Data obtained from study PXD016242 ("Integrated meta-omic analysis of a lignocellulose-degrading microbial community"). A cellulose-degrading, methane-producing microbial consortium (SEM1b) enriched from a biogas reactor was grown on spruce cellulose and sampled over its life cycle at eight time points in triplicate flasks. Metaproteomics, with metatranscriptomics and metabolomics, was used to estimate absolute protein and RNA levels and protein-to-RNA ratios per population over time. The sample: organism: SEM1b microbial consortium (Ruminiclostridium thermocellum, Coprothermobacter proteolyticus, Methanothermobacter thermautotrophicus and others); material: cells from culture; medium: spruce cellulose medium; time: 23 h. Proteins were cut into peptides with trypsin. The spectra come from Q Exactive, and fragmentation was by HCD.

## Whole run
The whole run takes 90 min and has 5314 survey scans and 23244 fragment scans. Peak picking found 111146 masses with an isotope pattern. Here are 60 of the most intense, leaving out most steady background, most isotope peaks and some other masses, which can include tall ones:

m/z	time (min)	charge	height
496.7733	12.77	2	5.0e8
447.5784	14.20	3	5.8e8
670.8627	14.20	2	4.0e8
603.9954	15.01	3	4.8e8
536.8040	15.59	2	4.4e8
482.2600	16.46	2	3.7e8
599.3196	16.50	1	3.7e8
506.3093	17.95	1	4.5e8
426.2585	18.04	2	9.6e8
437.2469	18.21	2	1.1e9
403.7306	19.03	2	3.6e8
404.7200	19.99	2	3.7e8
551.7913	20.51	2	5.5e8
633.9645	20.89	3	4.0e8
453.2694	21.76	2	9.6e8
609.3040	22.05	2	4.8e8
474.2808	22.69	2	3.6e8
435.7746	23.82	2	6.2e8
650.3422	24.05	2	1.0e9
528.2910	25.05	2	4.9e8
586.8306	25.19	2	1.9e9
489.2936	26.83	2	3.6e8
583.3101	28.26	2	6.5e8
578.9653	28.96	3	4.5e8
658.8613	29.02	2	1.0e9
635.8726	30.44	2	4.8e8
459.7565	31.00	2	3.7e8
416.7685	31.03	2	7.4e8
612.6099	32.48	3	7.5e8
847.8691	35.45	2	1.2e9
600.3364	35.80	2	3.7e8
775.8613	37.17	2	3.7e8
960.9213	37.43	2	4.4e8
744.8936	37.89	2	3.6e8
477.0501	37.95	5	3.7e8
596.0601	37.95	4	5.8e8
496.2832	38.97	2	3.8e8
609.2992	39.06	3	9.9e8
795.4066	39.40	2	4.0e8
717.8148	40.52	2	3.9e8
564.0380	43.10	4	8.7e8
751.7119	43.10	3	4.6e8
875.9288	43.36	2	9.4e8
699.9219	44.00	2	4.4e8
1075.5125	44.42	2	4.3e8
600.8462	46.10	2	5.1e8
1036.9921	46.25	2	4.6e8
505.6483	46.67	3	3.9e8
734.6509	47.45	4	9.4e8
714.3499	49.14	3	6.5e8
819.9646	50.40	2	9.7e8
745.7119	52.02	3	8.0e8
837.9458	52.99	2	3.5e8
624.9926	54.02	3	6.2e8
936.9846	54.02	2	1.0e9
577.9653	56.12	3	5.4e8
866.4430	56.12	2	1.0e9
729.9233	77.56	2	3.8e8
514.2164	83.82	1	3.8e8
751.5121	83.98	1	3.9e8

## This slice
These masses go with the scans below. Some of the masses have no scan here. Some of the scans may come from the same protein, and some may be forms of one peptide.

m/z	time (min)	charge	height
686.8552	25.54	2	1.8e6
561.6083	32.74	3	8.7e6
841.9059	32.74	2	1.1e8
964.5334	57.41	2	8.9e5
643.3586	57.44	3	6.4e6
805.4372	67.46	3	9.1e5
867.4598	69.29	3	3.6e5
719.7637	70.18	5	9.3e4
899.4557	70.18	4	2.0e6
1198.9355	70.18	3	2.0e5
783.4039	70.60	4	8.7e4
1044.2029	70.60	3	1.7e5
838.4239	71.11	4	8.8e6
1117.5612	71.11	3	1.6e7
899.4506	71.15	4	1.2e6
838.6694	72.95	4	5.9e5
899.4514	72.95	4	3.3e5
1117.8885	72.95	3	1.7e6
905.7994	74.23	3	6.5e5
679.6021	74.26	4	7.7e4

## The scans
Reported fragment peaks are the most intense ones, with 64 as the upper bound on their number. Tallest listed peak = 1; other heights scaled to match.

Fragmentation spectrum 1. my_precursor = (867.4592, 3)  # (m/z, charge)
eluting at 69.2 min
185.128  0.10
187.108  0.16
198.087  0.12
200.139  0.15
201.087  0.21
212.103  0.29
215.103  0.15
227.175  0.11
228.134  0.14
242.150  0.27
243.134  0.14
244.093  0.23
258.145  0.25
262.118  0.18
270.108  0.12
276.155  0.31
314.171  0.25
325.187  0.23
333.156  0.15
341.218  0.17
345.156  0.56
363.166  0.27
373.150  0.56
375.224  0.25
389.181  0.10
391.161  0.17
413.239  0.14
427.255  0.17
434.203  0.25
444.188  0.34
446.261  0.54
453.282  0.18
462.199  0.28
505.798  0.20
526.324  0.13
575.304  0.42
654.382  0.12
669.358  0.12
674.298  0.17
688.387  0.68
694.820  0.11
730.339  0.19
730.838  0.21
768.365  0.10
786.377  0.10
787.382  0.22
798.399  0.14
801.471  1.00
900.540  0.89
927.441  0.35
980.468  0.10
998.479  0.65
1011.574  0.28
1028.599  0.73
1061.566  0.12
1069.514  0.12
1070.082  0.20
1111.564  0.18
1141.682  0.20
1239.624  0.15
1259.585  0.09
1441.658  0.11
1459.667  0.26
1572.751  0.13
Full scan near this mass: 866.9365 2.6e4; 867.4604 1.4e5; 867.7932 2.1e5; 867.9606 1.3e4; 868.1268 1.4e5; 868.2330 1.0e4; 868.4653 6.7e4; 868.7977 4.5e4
Assignment: EGGFAPNLKTDEEAIQVILEAVEK
Probability correct: 99%
Alternative assignments: none close
Interpreted peaks:
mz,ion
185.128,int. AI
200.139,int. NL-CO
201.087,int. EA
212.103,int. PN
227.175,int. IL
228.134,int. NL
242.150,int. IQ
243.134,int. LE
244.093,b3
258.145,y2-H2O
262.118,int. GGF
276.155,y2
314.171,int. EAI
325.187,int. PNL
333.156,int. GGFA
341.218,int. IQV
363.166,a4
373.150,b4-H2O
375.224,y3
391.161,b4
413.239,int. LEAV
427.255,int. ILEA
434.203,a5
444.188,b5-H2O
446.261,y4
453.282,int. PNLK
462.199,b5
505.798,y9-H2O(2+)
575.304,y5
669.358,int. PNLKTD
688.387,y6
694.820,b13(2+)
730.339,b14(2+)
730.838,b14(2+) isotope
768.365,b8-H2O
786.377,b8
801.471,y7
900.540,y8
1011.574,y9-NH3
1028.599,y9
1061.566,y19-NH3(2+)
1070.082,y19(2+)
1141.682,y10
1259.585,b12
1441.658,b14-H2O
1459.667,b14
1572.751,b15

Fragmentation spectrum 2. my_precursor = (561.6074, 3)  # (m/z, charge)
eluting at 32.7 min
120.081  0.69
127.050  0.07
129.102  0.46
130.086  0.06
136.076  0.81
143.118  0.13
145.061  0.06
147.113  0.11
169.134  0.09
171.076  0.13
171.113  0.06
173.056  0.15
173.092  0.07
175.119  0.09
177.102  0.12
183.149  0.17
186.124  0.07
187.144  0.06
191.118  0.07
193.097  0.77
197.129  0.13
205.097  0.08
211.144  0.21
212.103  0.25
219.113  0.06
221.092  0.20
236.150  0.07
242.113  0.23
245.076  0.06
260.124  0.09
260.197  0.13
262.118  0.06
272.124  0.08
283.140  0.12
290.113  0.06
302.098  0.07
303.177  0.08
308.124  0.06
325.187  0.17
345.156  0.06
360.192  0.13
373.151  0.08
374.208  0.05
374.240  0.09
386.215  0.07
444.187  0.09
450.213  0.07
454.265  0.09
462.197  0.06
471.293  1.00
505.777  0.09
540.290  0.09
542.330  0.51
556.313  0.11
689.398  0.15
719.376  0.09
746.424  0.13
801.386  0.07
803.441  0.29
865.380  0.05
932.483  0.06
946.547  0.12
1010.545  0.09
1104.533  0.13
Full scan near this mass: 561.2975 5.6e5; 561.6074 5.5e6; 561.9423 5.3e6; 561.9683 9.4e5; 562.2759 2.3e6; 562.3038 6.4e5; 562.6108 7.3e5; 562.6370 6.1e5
Assignment: GYSTAVGDEGGFAPNLK
Probability correct: 99%
Alternative assignments: none close
Interpreted peaks:
mz,ion
120.081,F immonium
129.102,y1-H2O
130.086,y1-NH3
136.076,Y immonium
143.118,int. AV-CO
145.061,int. GD-CO
147.113,y1
171.113,int. AV
173.056,int. GD
173.092,int. TA
177.102,int. GF-CO
191.118,int. FA-CO
193.097,a2
205.097,int. GF
212.103,int. PN
219.113,int. FA
221.092,b2
236.150,y4(2+)
242.113,int. STA-H2O
245.076,int. DE
260.124,int. STA
260.197,y2
262.118,int. GGF
272.124,int. VGD
283.140,int. APN
290.113,b3-H2O
302.098,int. GDE
308.124,b3
325.187,int. PNL
374.240,y3
454.265,y4-NH3
462.197,b5-H2O
471.293,y4
542.330,y5
689.398,y6
746.424,y7
803.441,y8
932.483,y9
1104.533,y11

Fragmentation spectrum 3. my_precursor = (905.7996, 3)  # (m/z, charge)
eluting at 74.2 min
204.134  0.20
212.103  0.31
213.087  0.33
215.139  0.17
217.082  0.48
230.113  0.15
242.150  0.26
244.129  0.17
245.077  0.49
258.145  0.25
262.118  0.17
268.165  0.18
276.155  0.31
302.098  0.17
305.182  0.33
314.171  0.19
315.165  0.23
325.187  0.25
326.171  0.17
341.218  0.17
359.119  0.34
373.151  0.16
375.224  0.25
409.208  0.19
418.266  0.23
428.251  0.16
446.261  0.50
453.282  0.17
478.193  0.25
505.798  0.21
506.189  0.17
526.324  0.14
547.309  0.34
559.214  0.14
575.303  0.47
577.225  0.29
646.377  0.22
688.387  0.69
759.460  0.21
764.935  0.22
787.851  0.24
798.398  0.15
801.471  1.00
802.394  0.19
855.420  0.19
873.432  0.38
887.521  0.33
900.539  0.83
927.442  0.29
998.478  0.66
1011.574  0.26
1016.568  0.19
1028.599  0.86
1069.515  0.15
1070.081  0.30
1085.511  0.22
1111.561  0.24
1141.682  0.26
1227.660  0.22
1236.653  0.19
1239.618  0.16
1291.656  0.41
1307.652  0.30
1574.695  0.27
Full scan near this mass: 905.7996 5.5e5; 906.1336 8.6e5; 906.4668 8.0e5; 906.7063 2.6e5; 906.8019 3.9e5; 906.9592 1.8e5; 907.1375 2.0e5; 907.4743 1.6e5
Compared with scan 1, this peptide measures about 115.02 Da heavier. The peaks in common include scan 1's y4, y5, y6, y7, y8, y9, y10 and y19(2+). Moved by the same mass, divided by the ion's charge: scan 1's b3 to 359.119 (b4 here), b4 to 506.189 (b5 here), b5 to 577.225 (b6 here), b14 to 1574.695 (b15 here), b14(2+) to 787.851 (b15(2+) here).
Assignment: DEGGFAPNLKTDEEAIQVILEAVEK
Probability correct: 99%
Alternative assignments: none close
Interpreted peaks:
mz,ion
212.103,int. PN
217.082,a2
242.150,int. IQ
245.077,b2
258.145,y2-H2O
262.118,int. GGF
276.155,y2
302.098,b3
314.171,int. EAI
325.187,int. PNL
341.218,int. IQV
359.119,b4
375.224,y3
428.251,y4-H2O
446.261,y4
453.282,int. PNLK
478.193,a5
505.798,y9-H2O(2+)
506.189,b5
559.214,b6-H2O
575.303,y5
577.225,b6
688.387,y6
787.851,b15(2+)
801.471,y7
900.539,y8
1011.574,y9-NH3
1028.599,y9
1070.081,y19(2+)
1141.682,y10
1574.695,b15

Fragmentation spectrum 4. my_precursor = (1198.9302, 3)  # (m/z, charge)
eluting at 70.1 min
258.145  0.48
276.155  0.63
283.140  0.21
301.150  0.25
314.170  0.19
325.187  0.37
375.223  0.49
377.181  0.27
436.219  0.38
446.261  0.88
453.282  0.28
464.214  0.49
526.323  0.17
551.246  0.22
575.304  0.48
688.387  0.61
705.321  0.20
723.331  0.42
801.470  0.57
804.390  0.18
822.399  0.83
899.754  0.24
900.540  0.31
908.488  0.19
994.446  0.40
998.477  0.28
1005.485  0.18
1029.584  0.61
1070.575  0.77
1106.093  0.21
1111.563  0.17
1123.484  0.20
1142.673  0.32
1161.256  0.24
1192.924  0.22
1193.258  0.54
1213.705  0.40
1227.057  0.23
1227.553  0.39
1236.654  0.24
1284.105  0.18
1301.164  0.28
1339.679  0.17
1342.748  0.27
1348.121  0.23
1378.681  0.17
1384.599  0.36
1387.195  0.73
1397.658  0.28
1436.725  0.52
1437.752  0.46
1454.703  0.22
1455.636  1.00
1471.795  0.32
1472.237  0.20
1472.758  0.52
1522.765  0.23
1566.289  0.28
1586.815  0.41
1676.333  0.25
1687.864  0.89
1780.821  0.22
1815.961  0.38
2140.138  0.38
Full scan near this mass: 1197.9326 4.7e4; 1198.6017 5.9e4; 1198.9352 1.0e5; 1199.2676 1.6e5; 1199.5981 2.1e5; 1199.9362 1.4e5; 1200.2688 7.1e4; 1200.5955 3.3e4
Relative to scan 3, this peptide measures about 879.39 Da heavier. Shared peaks include scan 3's y2, y3, y4, y5, y6, y7 and y8.
Assignment: DKGYSTAVGDEGGFAPNLKTDEEAIQ(deam)VILEAVEK
Probability correct: 99%
Alternative assignments: none close
Interpreted peaks:
mz,ion
258.145,y2-H2O
276.155,y2
283.140,b3-H2O
301.150,b3
314.170,int. EAI
325.187,int. PNL
375.223,y3
436.219,a4
446.261,y4
453.282,int. PNLK
464.214,b4
551.246,b5
575.304,y5
688.387,y6
705.321,b7-H2O
723.331,b7
801.470,y7
804.390,b8-H2O
822.399,b8
900.540,y8
908.488,y16(2+)
994.446,b10
1029.584,y9
1070.575,y19(2+)
1106.093,y20(2+)
1123.484,b11
1142.673,y10
1192.924,prec-H2O(3+)
1193.258,prec-NH3(3+)
1213.705,y11
1227.057,b24(2+)
1227.553,b24(2+) isotope
1236.654,y23(2+)
1301.164,y24(2+)
1342.748,y12
1348.121,b26(2+)
1378.681,y26-NH3(2+)
1384.599,b14
1387.195,y26(2+)
1397.658,b27(2+)
1436.725,y27(2+)
1455.636,b15
1471.795,y13
1472.237,y28(2+)
1522.765,y29(2+)
1566.289,y30(2+)
1586.815,y14
1676.333,y32(2+)
1687.864,y15
1815.961,y16
2140.138,y19

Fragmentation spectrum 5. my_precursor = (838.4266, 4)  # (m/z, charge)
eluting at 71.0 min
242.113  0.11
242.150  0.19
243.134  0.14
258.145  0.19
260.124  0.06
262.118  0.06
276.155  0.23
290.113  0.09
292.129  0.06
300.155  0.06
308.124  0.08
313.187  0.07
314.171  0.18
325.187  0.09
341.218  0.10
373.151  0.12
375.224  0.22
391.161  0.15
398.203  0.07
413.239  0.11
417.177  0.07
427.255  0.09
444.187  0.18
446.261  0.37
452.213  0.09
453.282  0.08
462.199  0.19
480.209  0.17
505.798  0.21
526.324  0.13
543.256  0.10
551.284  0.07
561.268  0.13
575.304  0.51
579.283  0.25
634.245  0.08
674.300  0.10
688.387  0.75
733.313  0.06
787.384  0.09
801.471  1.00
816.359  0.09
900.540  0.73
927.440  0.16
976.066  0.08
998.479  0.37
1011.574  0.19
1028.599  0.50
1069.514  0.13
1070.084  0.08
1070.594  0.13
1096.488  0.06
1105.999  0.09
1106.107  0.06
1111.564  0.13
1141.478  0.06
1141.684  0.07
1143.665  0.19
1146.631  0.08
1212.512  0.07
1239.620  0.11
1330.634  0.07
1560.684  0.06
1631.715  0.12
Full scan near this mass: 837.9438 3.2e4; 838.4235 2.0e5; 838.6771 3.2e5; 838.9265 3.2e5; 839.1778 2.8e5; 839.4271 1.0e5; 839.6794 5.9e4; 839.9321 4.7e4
Against scan 3, this peptide measures about 635.30 Da heavier. Recurring here: that scan's y4, y5, y6, y7, y8, y9, y10 and y19(2+). Shifted by that mass: scan 3's b5 to 1141.478 (b12 here), b6 to 1212.512 (b13 here).
Assignment: GYSTAVGDEGGFAPNLKTDEEAIQVILEAVEK
Probability correct: 90%
Alternative assignments: none close
Interpreted peaks:
mz,ion
242.113,int. STA-H2O
242.150,int. IQ
243.134,int. LE
258.145,y2-H2O
260.124,int. STA
262.118,int. GGF
276.155,y2
290.113,b3-H2O
300.155,int. EAV
308.124,b3
313.187,int. AIQ
314.171,int. EAI
325.187,int. PNL
341.218,int. IQV
375.224,y3
391.161,b4-H2O
413.239,int. LEAV
427.255,int. ILEA
446.261,y4
452.213,a5
453.282,int. PNLK
462.199,b5-H2O
480.209,b5
505.798,y9-H2O(2+)
551.284,a6
561.268,b6-H2O
575.304,y5
579.283,b6
688.387,y6
733.313,b8-H2O
801.471,y7
900.540,y8
1011.574,y9-NH3
1028.599,y9
1070.084,y19(2+)
1070.594,y19(2+) isotope
1096.488,b22-H2O(2+)
1141.478,b12
1141.684,y10
1212.512,b13

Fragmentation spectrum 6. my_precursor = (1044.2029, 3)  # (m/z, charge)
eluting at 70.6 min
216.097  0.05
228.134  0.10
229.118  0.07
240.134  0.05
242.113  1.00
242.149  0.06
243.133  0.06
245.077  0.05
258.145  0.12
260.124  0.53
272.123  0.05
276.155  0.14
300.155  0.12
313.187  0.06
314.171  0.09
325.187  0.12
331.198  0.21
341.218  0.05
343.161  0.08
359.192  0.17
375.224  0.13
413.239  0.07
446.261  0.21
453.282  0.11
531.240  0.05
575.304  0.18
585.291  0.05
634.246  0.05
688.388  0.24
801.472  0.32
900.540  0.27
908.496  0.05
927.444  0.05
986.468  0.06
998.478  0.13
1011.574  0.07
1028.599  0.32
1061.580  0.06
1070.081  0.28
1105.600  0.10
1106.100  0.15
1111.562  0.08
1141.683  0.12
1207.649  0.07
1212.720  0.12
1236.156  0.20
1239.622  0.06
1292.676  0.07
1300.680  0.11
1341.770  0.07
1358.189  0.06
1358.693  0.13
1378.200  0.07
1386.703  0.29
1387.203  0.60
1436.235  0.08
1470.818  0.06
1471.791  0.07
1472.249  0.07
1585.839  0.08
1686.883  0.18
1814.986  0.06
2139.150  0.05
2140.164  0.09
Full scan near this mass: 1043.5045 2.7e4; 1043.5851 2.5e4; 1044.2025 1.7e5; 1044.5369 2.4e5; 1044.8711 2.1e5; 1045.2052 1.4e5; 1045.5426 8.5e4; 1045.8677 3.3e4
Against scan 5, the neutral mass is about 220.09 Da lighter. Recurring here: that scan's y4, y5, y6, y7, y8, y9, y10 and y19(2+). Shifted by that mass: that scan's b5 to 260.124 (b3 here), b6 to 359.192 (b4 here).
Assignment: STAVGDEGGFAPNLKTDEEAIQVILEAVEK
Probability correct: 99%
Alternative assignments: none close
Interpreted peaks:
mz,ion
228.134,int. NL
229.118,int. VE
242.113,b3-H2O
242.149,int. IQ
243.133,int. LE
245.077,int. DE
258.145,y2-H2O
260.124,b3
272.123,int. VGD
276.155,y2
300.155,int. EAV
313.187,int. AIQ
314.171,int. EAI
325.187,int. PNL
331.198,a4
341.218,int. IQV
343.161,int. AVGD
359.192,b4
375.224,y3
413.239,int. LEAV
446.261,y4
453.282,int. PNLK
531.240,b6
575.304,y5
688.388,y6
801.472,y7
900.540,y8
1011.574,y9-NH3
1028.599,y9
1070.081,y19(2+)
1105.600,y20(2+)
1106.100,y20(2+) isotope
1141.683,y10
1207.649,y22(2+)
1212.720,y11
1236.156,y23(2+)
1300.680,y24(2+)
1341.770,y12
1358.189,y25(2+)
1358.693,y25(2+) isotope
1386.703,y26(2+)
1387.203,y26(2+) isotope
1436.235,y27(2+)
1470.818,y13
1585.839,y14
1686.883,y15
1814.986,y16
2139.150,y19
2140.164,y19 isotope

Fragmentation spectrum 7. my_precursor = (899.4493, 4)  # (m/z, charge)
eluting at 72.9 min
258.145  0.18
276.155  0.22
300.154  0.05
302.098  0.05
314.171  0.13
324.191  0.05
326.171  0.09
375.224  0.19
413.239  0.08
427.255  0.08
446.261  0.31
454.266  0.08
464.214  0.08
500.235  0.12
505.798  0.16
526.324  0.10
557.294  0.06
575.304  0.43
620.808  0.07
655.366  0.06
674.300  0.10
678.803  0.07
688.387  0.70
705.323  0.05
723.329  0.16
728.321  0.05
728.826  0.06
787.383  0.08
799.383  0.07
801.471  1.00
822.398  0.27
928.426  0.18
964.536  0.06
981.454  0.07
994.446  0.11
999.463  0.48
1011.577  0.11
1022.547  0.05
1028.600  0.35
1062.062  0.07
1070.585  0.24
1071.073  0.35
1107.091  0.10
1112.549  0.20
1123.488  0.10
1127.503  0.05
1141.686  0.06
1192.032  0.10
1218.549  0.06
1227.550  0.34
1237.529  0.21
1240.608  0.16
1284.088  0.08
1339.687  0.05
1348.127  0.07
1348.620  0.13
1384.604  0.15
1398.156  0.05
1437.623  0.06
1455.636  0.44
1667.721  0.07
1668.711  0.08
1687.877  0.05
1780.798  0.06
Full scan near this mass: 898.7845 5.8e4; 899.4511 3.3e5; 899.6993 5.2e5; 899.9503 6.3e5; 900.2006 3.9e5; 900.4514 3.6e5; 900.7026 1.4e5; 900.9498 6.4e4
Same neutral mass as scan 4, at another charge, but 3 min later. A modification may sit on another residue here, which would move the fragments between the two sites. Shared peaks include that scan's b15, b26(2+), y2, y3, y4, y5, y6 and y7.
Assignment: DKGYSTAVGDEGGFAPN(deam)LKTDEEAIQVILEAVEK
Probability correct: 95%
Alternative assignments: none close
Interpreted peaks:
mz,ion
258.145,y2-H2O
276.155,y2
300.154,int. EAV
302.098,int. GDE
314.171,int. EAI
326.171,int. PN(deam)L
375.224,y3
413.239,int. LEAV
427.255,int. ILEA
446.261,y4
454.266,int. PN(deam)LK
464.214,b4
505.798,y9-H2O(2+)
557.294,y5-H2O
575.304,y5
688.387,y6
705.323,b7-H2O
723.329,b7
728.321,b15(2+)
728.826,b15(2+) isotope
801.471,y7
822.398,b8
964.536,y17(2+)
994.446,b10
1011.577,y9-NH3
1028.600,y9
1062.062,y19-NH3(2+)
1123.488,b11
1127.503,b22(2+)
1141.686,y10
1192.032,b23(2+)
1218.549,b24-H2O(2+)
1227.550,b24(2+)
1237.529,b13
1284.088,b25(2+)
1348.127,b26(2+)
1348.620,b26(2+) isotope
1384.604,b14
1437.623,b15-H2O
1455.636,b15
1667.721,b17
1668.711,b17 isotope
1780.798,b18

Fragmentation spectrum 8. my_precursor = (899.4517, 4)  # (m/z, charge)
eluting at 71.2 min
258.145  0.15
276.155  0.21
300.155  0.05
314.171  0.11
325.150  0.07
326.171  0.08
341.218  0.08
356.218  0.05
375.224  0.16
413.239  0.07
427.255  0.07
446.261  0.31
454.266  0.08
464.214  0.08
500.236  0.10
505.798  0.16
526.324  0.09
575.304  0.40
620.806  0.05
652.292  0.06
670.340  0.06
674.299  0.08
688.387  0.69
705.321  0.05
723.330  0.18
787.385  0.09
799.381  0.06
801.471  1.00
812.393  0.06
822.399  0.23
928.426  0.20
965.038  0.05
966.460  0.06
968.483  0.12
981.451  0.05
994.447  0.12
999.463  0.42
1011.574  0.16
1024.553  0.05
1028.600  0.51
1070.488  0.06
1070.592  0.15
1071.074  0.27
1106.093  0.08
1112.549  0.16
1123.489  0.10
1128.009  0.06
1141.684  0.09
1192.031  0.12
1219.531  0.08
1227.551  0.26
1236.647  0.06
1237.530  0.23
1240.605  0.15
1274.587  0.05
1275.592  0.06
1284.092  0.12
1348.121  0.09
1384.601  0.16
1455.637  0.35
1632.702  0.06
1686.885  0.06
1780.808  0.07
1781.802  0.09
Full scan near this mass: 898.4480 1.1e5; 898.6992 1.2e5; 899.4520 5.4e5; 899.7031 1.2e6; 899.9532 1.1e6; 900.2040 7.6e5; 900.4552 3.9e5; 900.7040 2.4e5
The same neutral mass as scan 4, at another charge. A modification may sit on another residue here, which would move the fragments between the two sites. Recurring here: scan 4's y2, y3, y4, y5, y6, y7, y20(2+) and y23(2+).
Assignment: DKGYSTAVGDEGGFAPN(deam)LKTDEEAIQVILEAVEK
Probability correct: 90%
Alternative assignments: none close
Interpreted peaks:
mz,ion
258.145,y2-H2O
276.155,y2
300.155,int. EAV
314.171,int. EAI
326.171,int. PN(deam)L
341.218,int. IQV
356.218,int. ILE
375.224,y3
413.239,int. LEAV
427.255,int. ILEA
446.261,y4
454.266,int. PN(deam)LK
464.214,b4
505.798,y9-H2O(2+)
575.304,y5
652.292,b6
670.340,int. PN(deam)LKTD
688.387,y6
705.321,b7-H2O
723.330,b7
801.471,y7
822.399,b8
994.447,b10
1011.574,y9-NH3
1028.600,y9
1106.093,y20(2+)
1123.489,b11
1141.684,y10
1192.031,b23(2+)
1219.531,b13-H2O
1227.551,b24(2+)
1236.647,y23(2+)
1237.530,b13
1284.092,b25(2+)
1348.121,b26(2+)
1384.601,b14
1455.637,b15
1686.885,y15
1780.808,b18
1781.802,b18 isotope

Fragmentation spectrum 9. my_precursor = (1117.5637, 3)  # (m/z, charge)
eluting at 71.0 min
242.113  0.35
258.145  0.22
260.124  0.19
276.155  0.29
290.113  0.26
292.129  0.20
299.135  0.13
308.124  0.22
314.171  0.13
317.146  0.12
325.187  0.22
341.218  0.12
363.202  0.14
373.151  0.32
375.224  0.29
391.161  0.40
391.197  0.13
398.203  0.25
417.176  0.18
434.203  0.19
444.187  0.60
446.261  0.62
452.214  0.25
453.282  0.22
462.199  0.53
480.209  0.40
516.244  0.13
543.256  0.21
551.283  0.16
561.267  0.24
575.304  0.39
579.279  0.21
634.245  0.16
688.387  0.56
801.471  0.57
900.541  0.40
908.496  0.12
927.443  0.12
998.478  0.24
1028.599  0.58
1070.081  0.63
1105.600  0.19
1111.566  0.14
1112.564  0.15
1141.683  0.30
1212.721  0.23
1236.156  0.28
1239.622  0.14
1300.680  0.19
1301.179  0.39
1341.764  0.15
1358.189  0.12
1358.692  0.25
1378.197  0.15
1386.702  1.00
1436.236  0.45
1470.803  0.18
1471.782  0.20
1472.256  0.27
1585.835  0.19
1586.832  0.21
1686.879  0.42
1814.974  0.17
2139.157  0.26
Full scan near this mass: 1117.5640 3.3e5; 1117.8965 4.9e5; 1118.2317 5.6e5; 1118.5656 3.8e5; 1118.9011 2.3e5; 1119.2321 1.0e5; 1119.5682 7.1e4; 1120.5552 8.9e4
Same neutral mass as scan 5, at another charge and at about the same time. The peaks in common include that scan's y4, y5, y6, y7, y8, y9, y10 and y19(2+).
Assignment: GYSTAVGDEGGFAPNLKTDEEAIQVILEAVEK
Probability correct: 99%
Alternative assignments: none close
Interpreted peaks:
mz,ion
242.113,int. STA-H2O
258.145,y2-H2O
260.124,int. STA
276.155,y2
290.113,b3-H2O
308.124,b3
314.171,int. EAI
325.187,int. PNL
341.218,int. IQV
375.224,y3
391.161,b4-H2O
446.261,y4
452.214,a5
453.282,int. PNLK
462.199,b5-H2O
480.209,b5
551.283,a6
561.267,b6-H2O
575.304,y5
579.279,b6
688.387,y6
801.471,y7
900.541,y8
1028.599,y9
1070.081,y19(2+)
1105.600,y20(2+)
1111.566,prec-H2O(3+)
1141.683,y10
1212.721,y11
1236.156,y23(2+)
1300.680,y24(2+)
1301.179,y24(2+) isotope
1341.764,y12
1358.189,y25(2+)
1358.692,y25(2+) isotope
1378.197,y26-NH3(2+)
1386.702,y26(2+)
1436.236,y27(2+)
1470.803,y13
1585.835,y14
1586.832,y14 isotope
1686.879,y15
1814.974,y16
2139.157,y19

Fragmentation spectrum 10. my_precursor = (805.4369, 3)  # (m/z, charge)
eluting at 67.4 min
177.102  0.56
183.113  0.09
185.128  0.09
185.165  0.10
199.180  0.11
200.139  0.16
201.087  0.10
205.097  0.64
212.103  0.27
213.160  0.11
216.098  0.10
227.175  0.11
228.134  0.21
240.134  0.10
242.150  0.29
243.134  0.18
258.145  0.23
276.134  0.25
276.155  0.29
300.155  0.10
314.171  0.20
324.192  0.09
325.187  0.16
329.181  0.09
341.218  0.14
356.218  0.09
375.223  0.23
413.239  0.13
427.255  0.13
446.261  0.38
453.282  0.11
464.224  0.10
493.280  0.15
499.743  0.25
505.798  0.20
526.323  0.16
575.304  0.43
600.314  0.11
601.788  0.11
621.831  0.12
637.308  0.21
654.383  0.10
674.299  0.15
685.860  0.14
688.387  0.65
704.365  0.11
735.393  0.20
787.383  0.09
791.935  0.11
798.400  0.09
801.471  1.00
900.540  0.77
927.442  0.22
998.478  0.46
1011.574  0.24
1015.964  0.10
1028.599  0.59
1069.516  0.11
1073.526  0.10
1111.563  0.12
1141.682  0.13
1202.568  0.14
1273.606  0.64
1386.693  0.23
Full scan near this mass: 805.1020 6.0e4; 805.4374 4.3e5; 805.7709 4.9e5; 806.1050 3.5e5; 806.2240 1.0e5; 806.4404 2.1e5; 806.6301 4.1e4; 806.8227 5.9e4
Compared with scan 1, this peptide measures about 186.07 Da lighter. The peaks in common include scan 1's y3, y4, y5, y6, y7, y8, y9 and y10. Shifted by that mass, divided by the ion's charge: that scan's b4 to 205.097 (b2 here), b5 to 276.134 (b3 here), b8 to 600.314 (b6 here), b12 to 1073.526 (b10 here), b13(2+) to 601.788 (b11(2+) here).
Assignment: GFAPNLKTDEEAIQVILEAVEK
Probability correct: 99%
Alternative assignments: none close
Interpreted peaks:
mz,ion
177.102,a2
185.128,int. AI
185.165,int. VI-CO
199.180,int. IL-CO
200.139,int. NL-CO
201.087,int. EA
205.097,b2
212.103,int. PN
213.160,int. VI
227.175,int. IL
228.134,int. NL
242.150,int. IQ
243.134,int. LE
258.145,y2-H2O
276.134,b3
276.155,y2
300.155,int. EAV
314.171,int. EAI
325.187,int. PNL
341.218,int. IQV
356.218,int. ILE
375.223,y3
413.239,int. LEAV
427.255,int. ILEA
446.261,y4
453.282,int. PNLK
505.798,y9-H2O(2+)
575.304,y5
600.314,b6
601.788,b11(2+)
637.308,b12(2+)
688.387,y6
798.400,b15-H2O(2+)
801.471,y7
900.540,y8
1011.574,y9-NH3
1028.599,y9
1073.526,b10
1141.682,y10
1202.568,b11
1273.606,b12
1386.693,b13

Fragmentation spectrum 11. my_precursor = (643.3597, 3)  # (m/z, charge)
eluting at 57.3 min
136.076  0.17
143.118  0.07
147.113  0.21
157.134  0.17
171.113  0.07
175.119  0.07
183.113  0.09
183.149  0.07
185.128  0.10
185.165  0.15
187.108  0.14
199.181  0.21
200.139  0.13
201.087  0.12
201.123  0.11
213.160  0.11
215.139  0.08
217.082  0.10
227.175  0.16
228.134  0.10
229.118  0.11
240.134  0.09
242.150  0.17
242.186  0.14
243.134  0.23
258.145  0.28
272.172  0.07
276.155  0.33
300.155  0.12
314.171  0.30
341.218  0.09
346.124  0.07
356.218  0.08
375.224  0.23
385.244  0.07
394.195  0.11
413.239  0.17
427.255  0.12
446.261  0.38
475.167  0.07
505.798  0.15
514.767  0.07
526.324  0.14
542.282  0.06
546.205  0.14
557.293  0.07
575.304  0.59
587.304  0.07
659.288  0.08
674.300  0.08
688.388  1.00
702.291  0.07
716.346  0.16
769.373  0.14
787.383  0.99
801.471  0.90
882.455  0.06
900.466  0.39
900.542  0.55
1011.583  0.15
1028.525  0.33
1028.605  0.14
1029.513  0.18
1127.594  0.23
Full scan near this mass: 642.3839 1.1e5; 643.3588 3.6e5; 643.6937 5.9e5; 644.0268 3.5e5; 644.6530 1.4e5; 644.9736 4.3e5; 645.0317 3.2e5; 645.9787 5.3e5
Compared with scan 10, this peptide measures about 486.23 Da lighter. Shared peaks include that scan's y2, y3, y4, y5, y6, y7, y8 and y9. Shifted by that mass, divided by the ion's charge: scan 10's b10 to 587.304 (b5 here), b11 to 716.346 (b6 here), b12 to 787.383 (b7 here), b12(2+) to 394.195 (b7(2+) here), b13 to 900.466 (b8 here).
Assignment: LKTDEEAIQVILEAVEK
Probability correct: 99%
Alternative assignments: none close
Interpreted peaks:
mz,ion
143.118,int. AV-CO
147.113,y1
157.134,int. AI-CO
171.113,int. AV
185.128,int. AI
185.165,int. VI-CO
199.181,int. IL-CO
200.139,int. QV-CO
201.087,int. EA
201.123,int. VE-CO
213.160,int. VI
215.139,int. LE-CO
217.082,int. TD
227.175,int. IL
228.134,int. QV
229.118,int. VE
242.150,int. IQ
242.186,b2
243.134,int. LE
258.145,y2-H2O
276.155,y2
300.155,int. EAV
314.171,int. EAI
341.218,int. IQV
346.124,int. TDE
356.218,int. ILE
375.224,y3
394.195,b7(2+)
413.239,int. LEAV
427.255,int. ILEA
446.261,y4
475.167,int. TDEE
505.798,y9-H2O(2+)
514.767,b9(2+)
557.293,y5-H2O
575.304,y5
587.304,b5
688.388,y6
716.346,b6
769.373,b7-H2O
787.383,b7
801.471,y7
882.455,b8-H2O
900.466,b8
900.542,y8
1028.525,b9
1028.605,y9
1127.594,b10

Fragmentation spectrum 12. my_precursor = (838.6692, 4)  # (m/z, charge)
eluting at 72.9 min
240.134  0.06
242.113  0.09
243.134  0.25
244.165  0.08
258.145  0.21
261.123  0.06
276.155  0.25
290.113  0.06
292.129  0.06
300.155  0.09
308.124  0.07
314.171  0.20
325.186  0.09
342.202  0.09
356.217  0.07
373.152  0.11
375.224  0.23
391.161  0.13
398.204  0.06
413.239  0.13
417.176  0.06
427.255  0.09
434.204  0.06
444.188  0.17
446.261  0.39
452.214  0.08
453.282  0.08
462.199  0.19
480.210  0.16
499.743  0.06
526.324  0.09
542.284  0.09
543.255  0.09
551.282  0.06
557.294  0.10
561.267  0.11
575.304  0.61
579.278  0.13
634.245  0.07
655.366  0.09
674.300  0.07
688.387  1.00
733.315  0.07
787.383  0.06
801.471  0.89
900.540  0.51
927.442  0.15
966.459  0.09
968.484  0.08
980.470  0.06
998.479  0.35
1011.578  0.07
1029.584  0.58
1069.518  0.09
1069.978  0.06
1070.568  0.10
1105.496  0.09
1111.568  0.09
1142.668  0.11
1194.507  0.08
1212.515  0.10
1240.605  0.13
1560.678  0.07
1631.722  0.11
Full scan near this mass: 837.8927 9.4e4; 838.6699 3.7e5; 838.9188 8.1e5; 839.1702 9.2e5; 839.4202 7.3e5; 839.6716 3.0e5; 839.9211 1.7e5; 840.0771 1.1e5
Compared with scan 5, this peptide measures about 0.97 Da heavier. Shared peaks include scan 5's b13, y2, y3, y4, y5, y6, y7 and y8. Moved by the same mass, divided by the ion's charge: scan 5's y9 to 1029.584, y10 to 1142.668, y19(2+) to 1070.568.
Assignment: GYSTAVGDEGGFAPNLKTDEEAIQ(deam)VILEAVEK
Probability correct: 90%
Alternative assignments: none close
Interpreted peaks:
mz,ion
243.134,int. IQ(deam)
258.145,y2-H2O
276.155,y2
290.113,b3-H2O
300.155,int. EAV
308.124,b3
314.171,int. EAI
325.186,int. PNL
342.202,int. IQ(deam)V
356.217,int. ILE
375.224,y3
391.161,b4-H2O
413.239,int. AIQ(deam)V
427.255,int. ILEA
446.261,y4
452.214,a5
453.282,int. PNLK
462.199,b5-H2O
480.210,b5
551.282,a6
557.294,y5-H2O
561.267,b6-H2O
575.304,y5
579.278,b6
688.387,y6
733.315,b8-H2O
801.471,y7
900.540,y8
1011.578,y9-H2O
1029.584,y9
1069.978,b21(2+)
1070.568,y19(2+)
1105.496,b22(2+)
1142.668,y10
1194.507,b13-H2O
1212.515,b13

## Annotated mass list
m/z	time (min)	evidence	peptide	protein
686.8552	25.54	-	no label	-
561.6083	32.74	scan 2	GYSTAVGDEGGFAPNLK	eno
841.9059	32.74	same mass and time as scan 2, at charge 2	GYSTAVGDEGGFAPNLK	eno
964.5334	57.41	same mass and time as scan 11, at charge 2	LKTDEEAIQVILEAVEK	eno
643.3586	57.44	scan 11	LKTDEEAIQVILEAVEK	eno
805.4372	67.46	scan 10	GFAPNLKTDEEAIQVILEAVEK	eno
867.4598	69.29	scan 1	EGGFAPNLKTDEEAIQVILEAVEK	eno
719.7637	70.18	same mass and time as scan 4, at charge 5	DKGYSTAVGDEGGFAPNLKTDEEAIQ(deam)VILEAVEK	eno
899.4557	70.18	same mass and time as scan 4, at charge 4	DKGYSTAVGDEGGFAPNLKTDEEAIQ(deam)VILEAVEK	eno
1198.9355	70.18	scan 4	DKGYSTAVGDEGGFAPNLKTDEEAIQ(deam)VILEAVEK	eno
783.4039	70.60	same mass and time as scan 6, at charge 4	STAVGDEGGFAPNLKTDEEAIQVILEAVEK	eno
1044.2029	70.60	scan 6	STAVGDEGGFAPNLKTDEEAIQVILEAVEK	eno
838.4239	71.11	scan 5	GYSTAVGDEGGFAPNLKTDEEAIQVILEAVEK	eno
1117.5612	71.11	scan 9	GYSTAVGDEGGFAPNLKTDEEAIQVILEAVEK	eno
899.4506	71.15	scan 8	DKGYSTAVGDEGGFAPN(deam)LKTDEEAIQVILEAVEK	eno
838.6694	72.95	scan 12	GYSTAVGDEGGFAPNLKTDEEAIQ(deam)VILEAVEK	eno
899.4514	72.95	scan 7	DKGYSTAVGDEGGFAPN(deam)LKTDEEAIQVILEAVEK	eno
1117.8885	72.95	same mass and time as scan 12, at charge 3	GYSTAVGDEGGFAPNLKTDEEAIQ(deam)VILEAVEK	eno
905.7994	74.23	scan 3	DEGGFAPNLKTDEEAIQVILEAVEK	eno
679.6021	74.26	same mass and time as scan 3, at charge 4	DEGGFAPNLKTDEEAIQVILEAVEK	eno

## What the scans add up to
- Scans 1, 2, 3, 4, 5, 6, 7, 8, 9, 10, 11 and 12: 8 peptides of Enolase (eno, A3DBQ5, Acetivibrio thermocellus). These scans cover residues 198-231 of its 433 residues.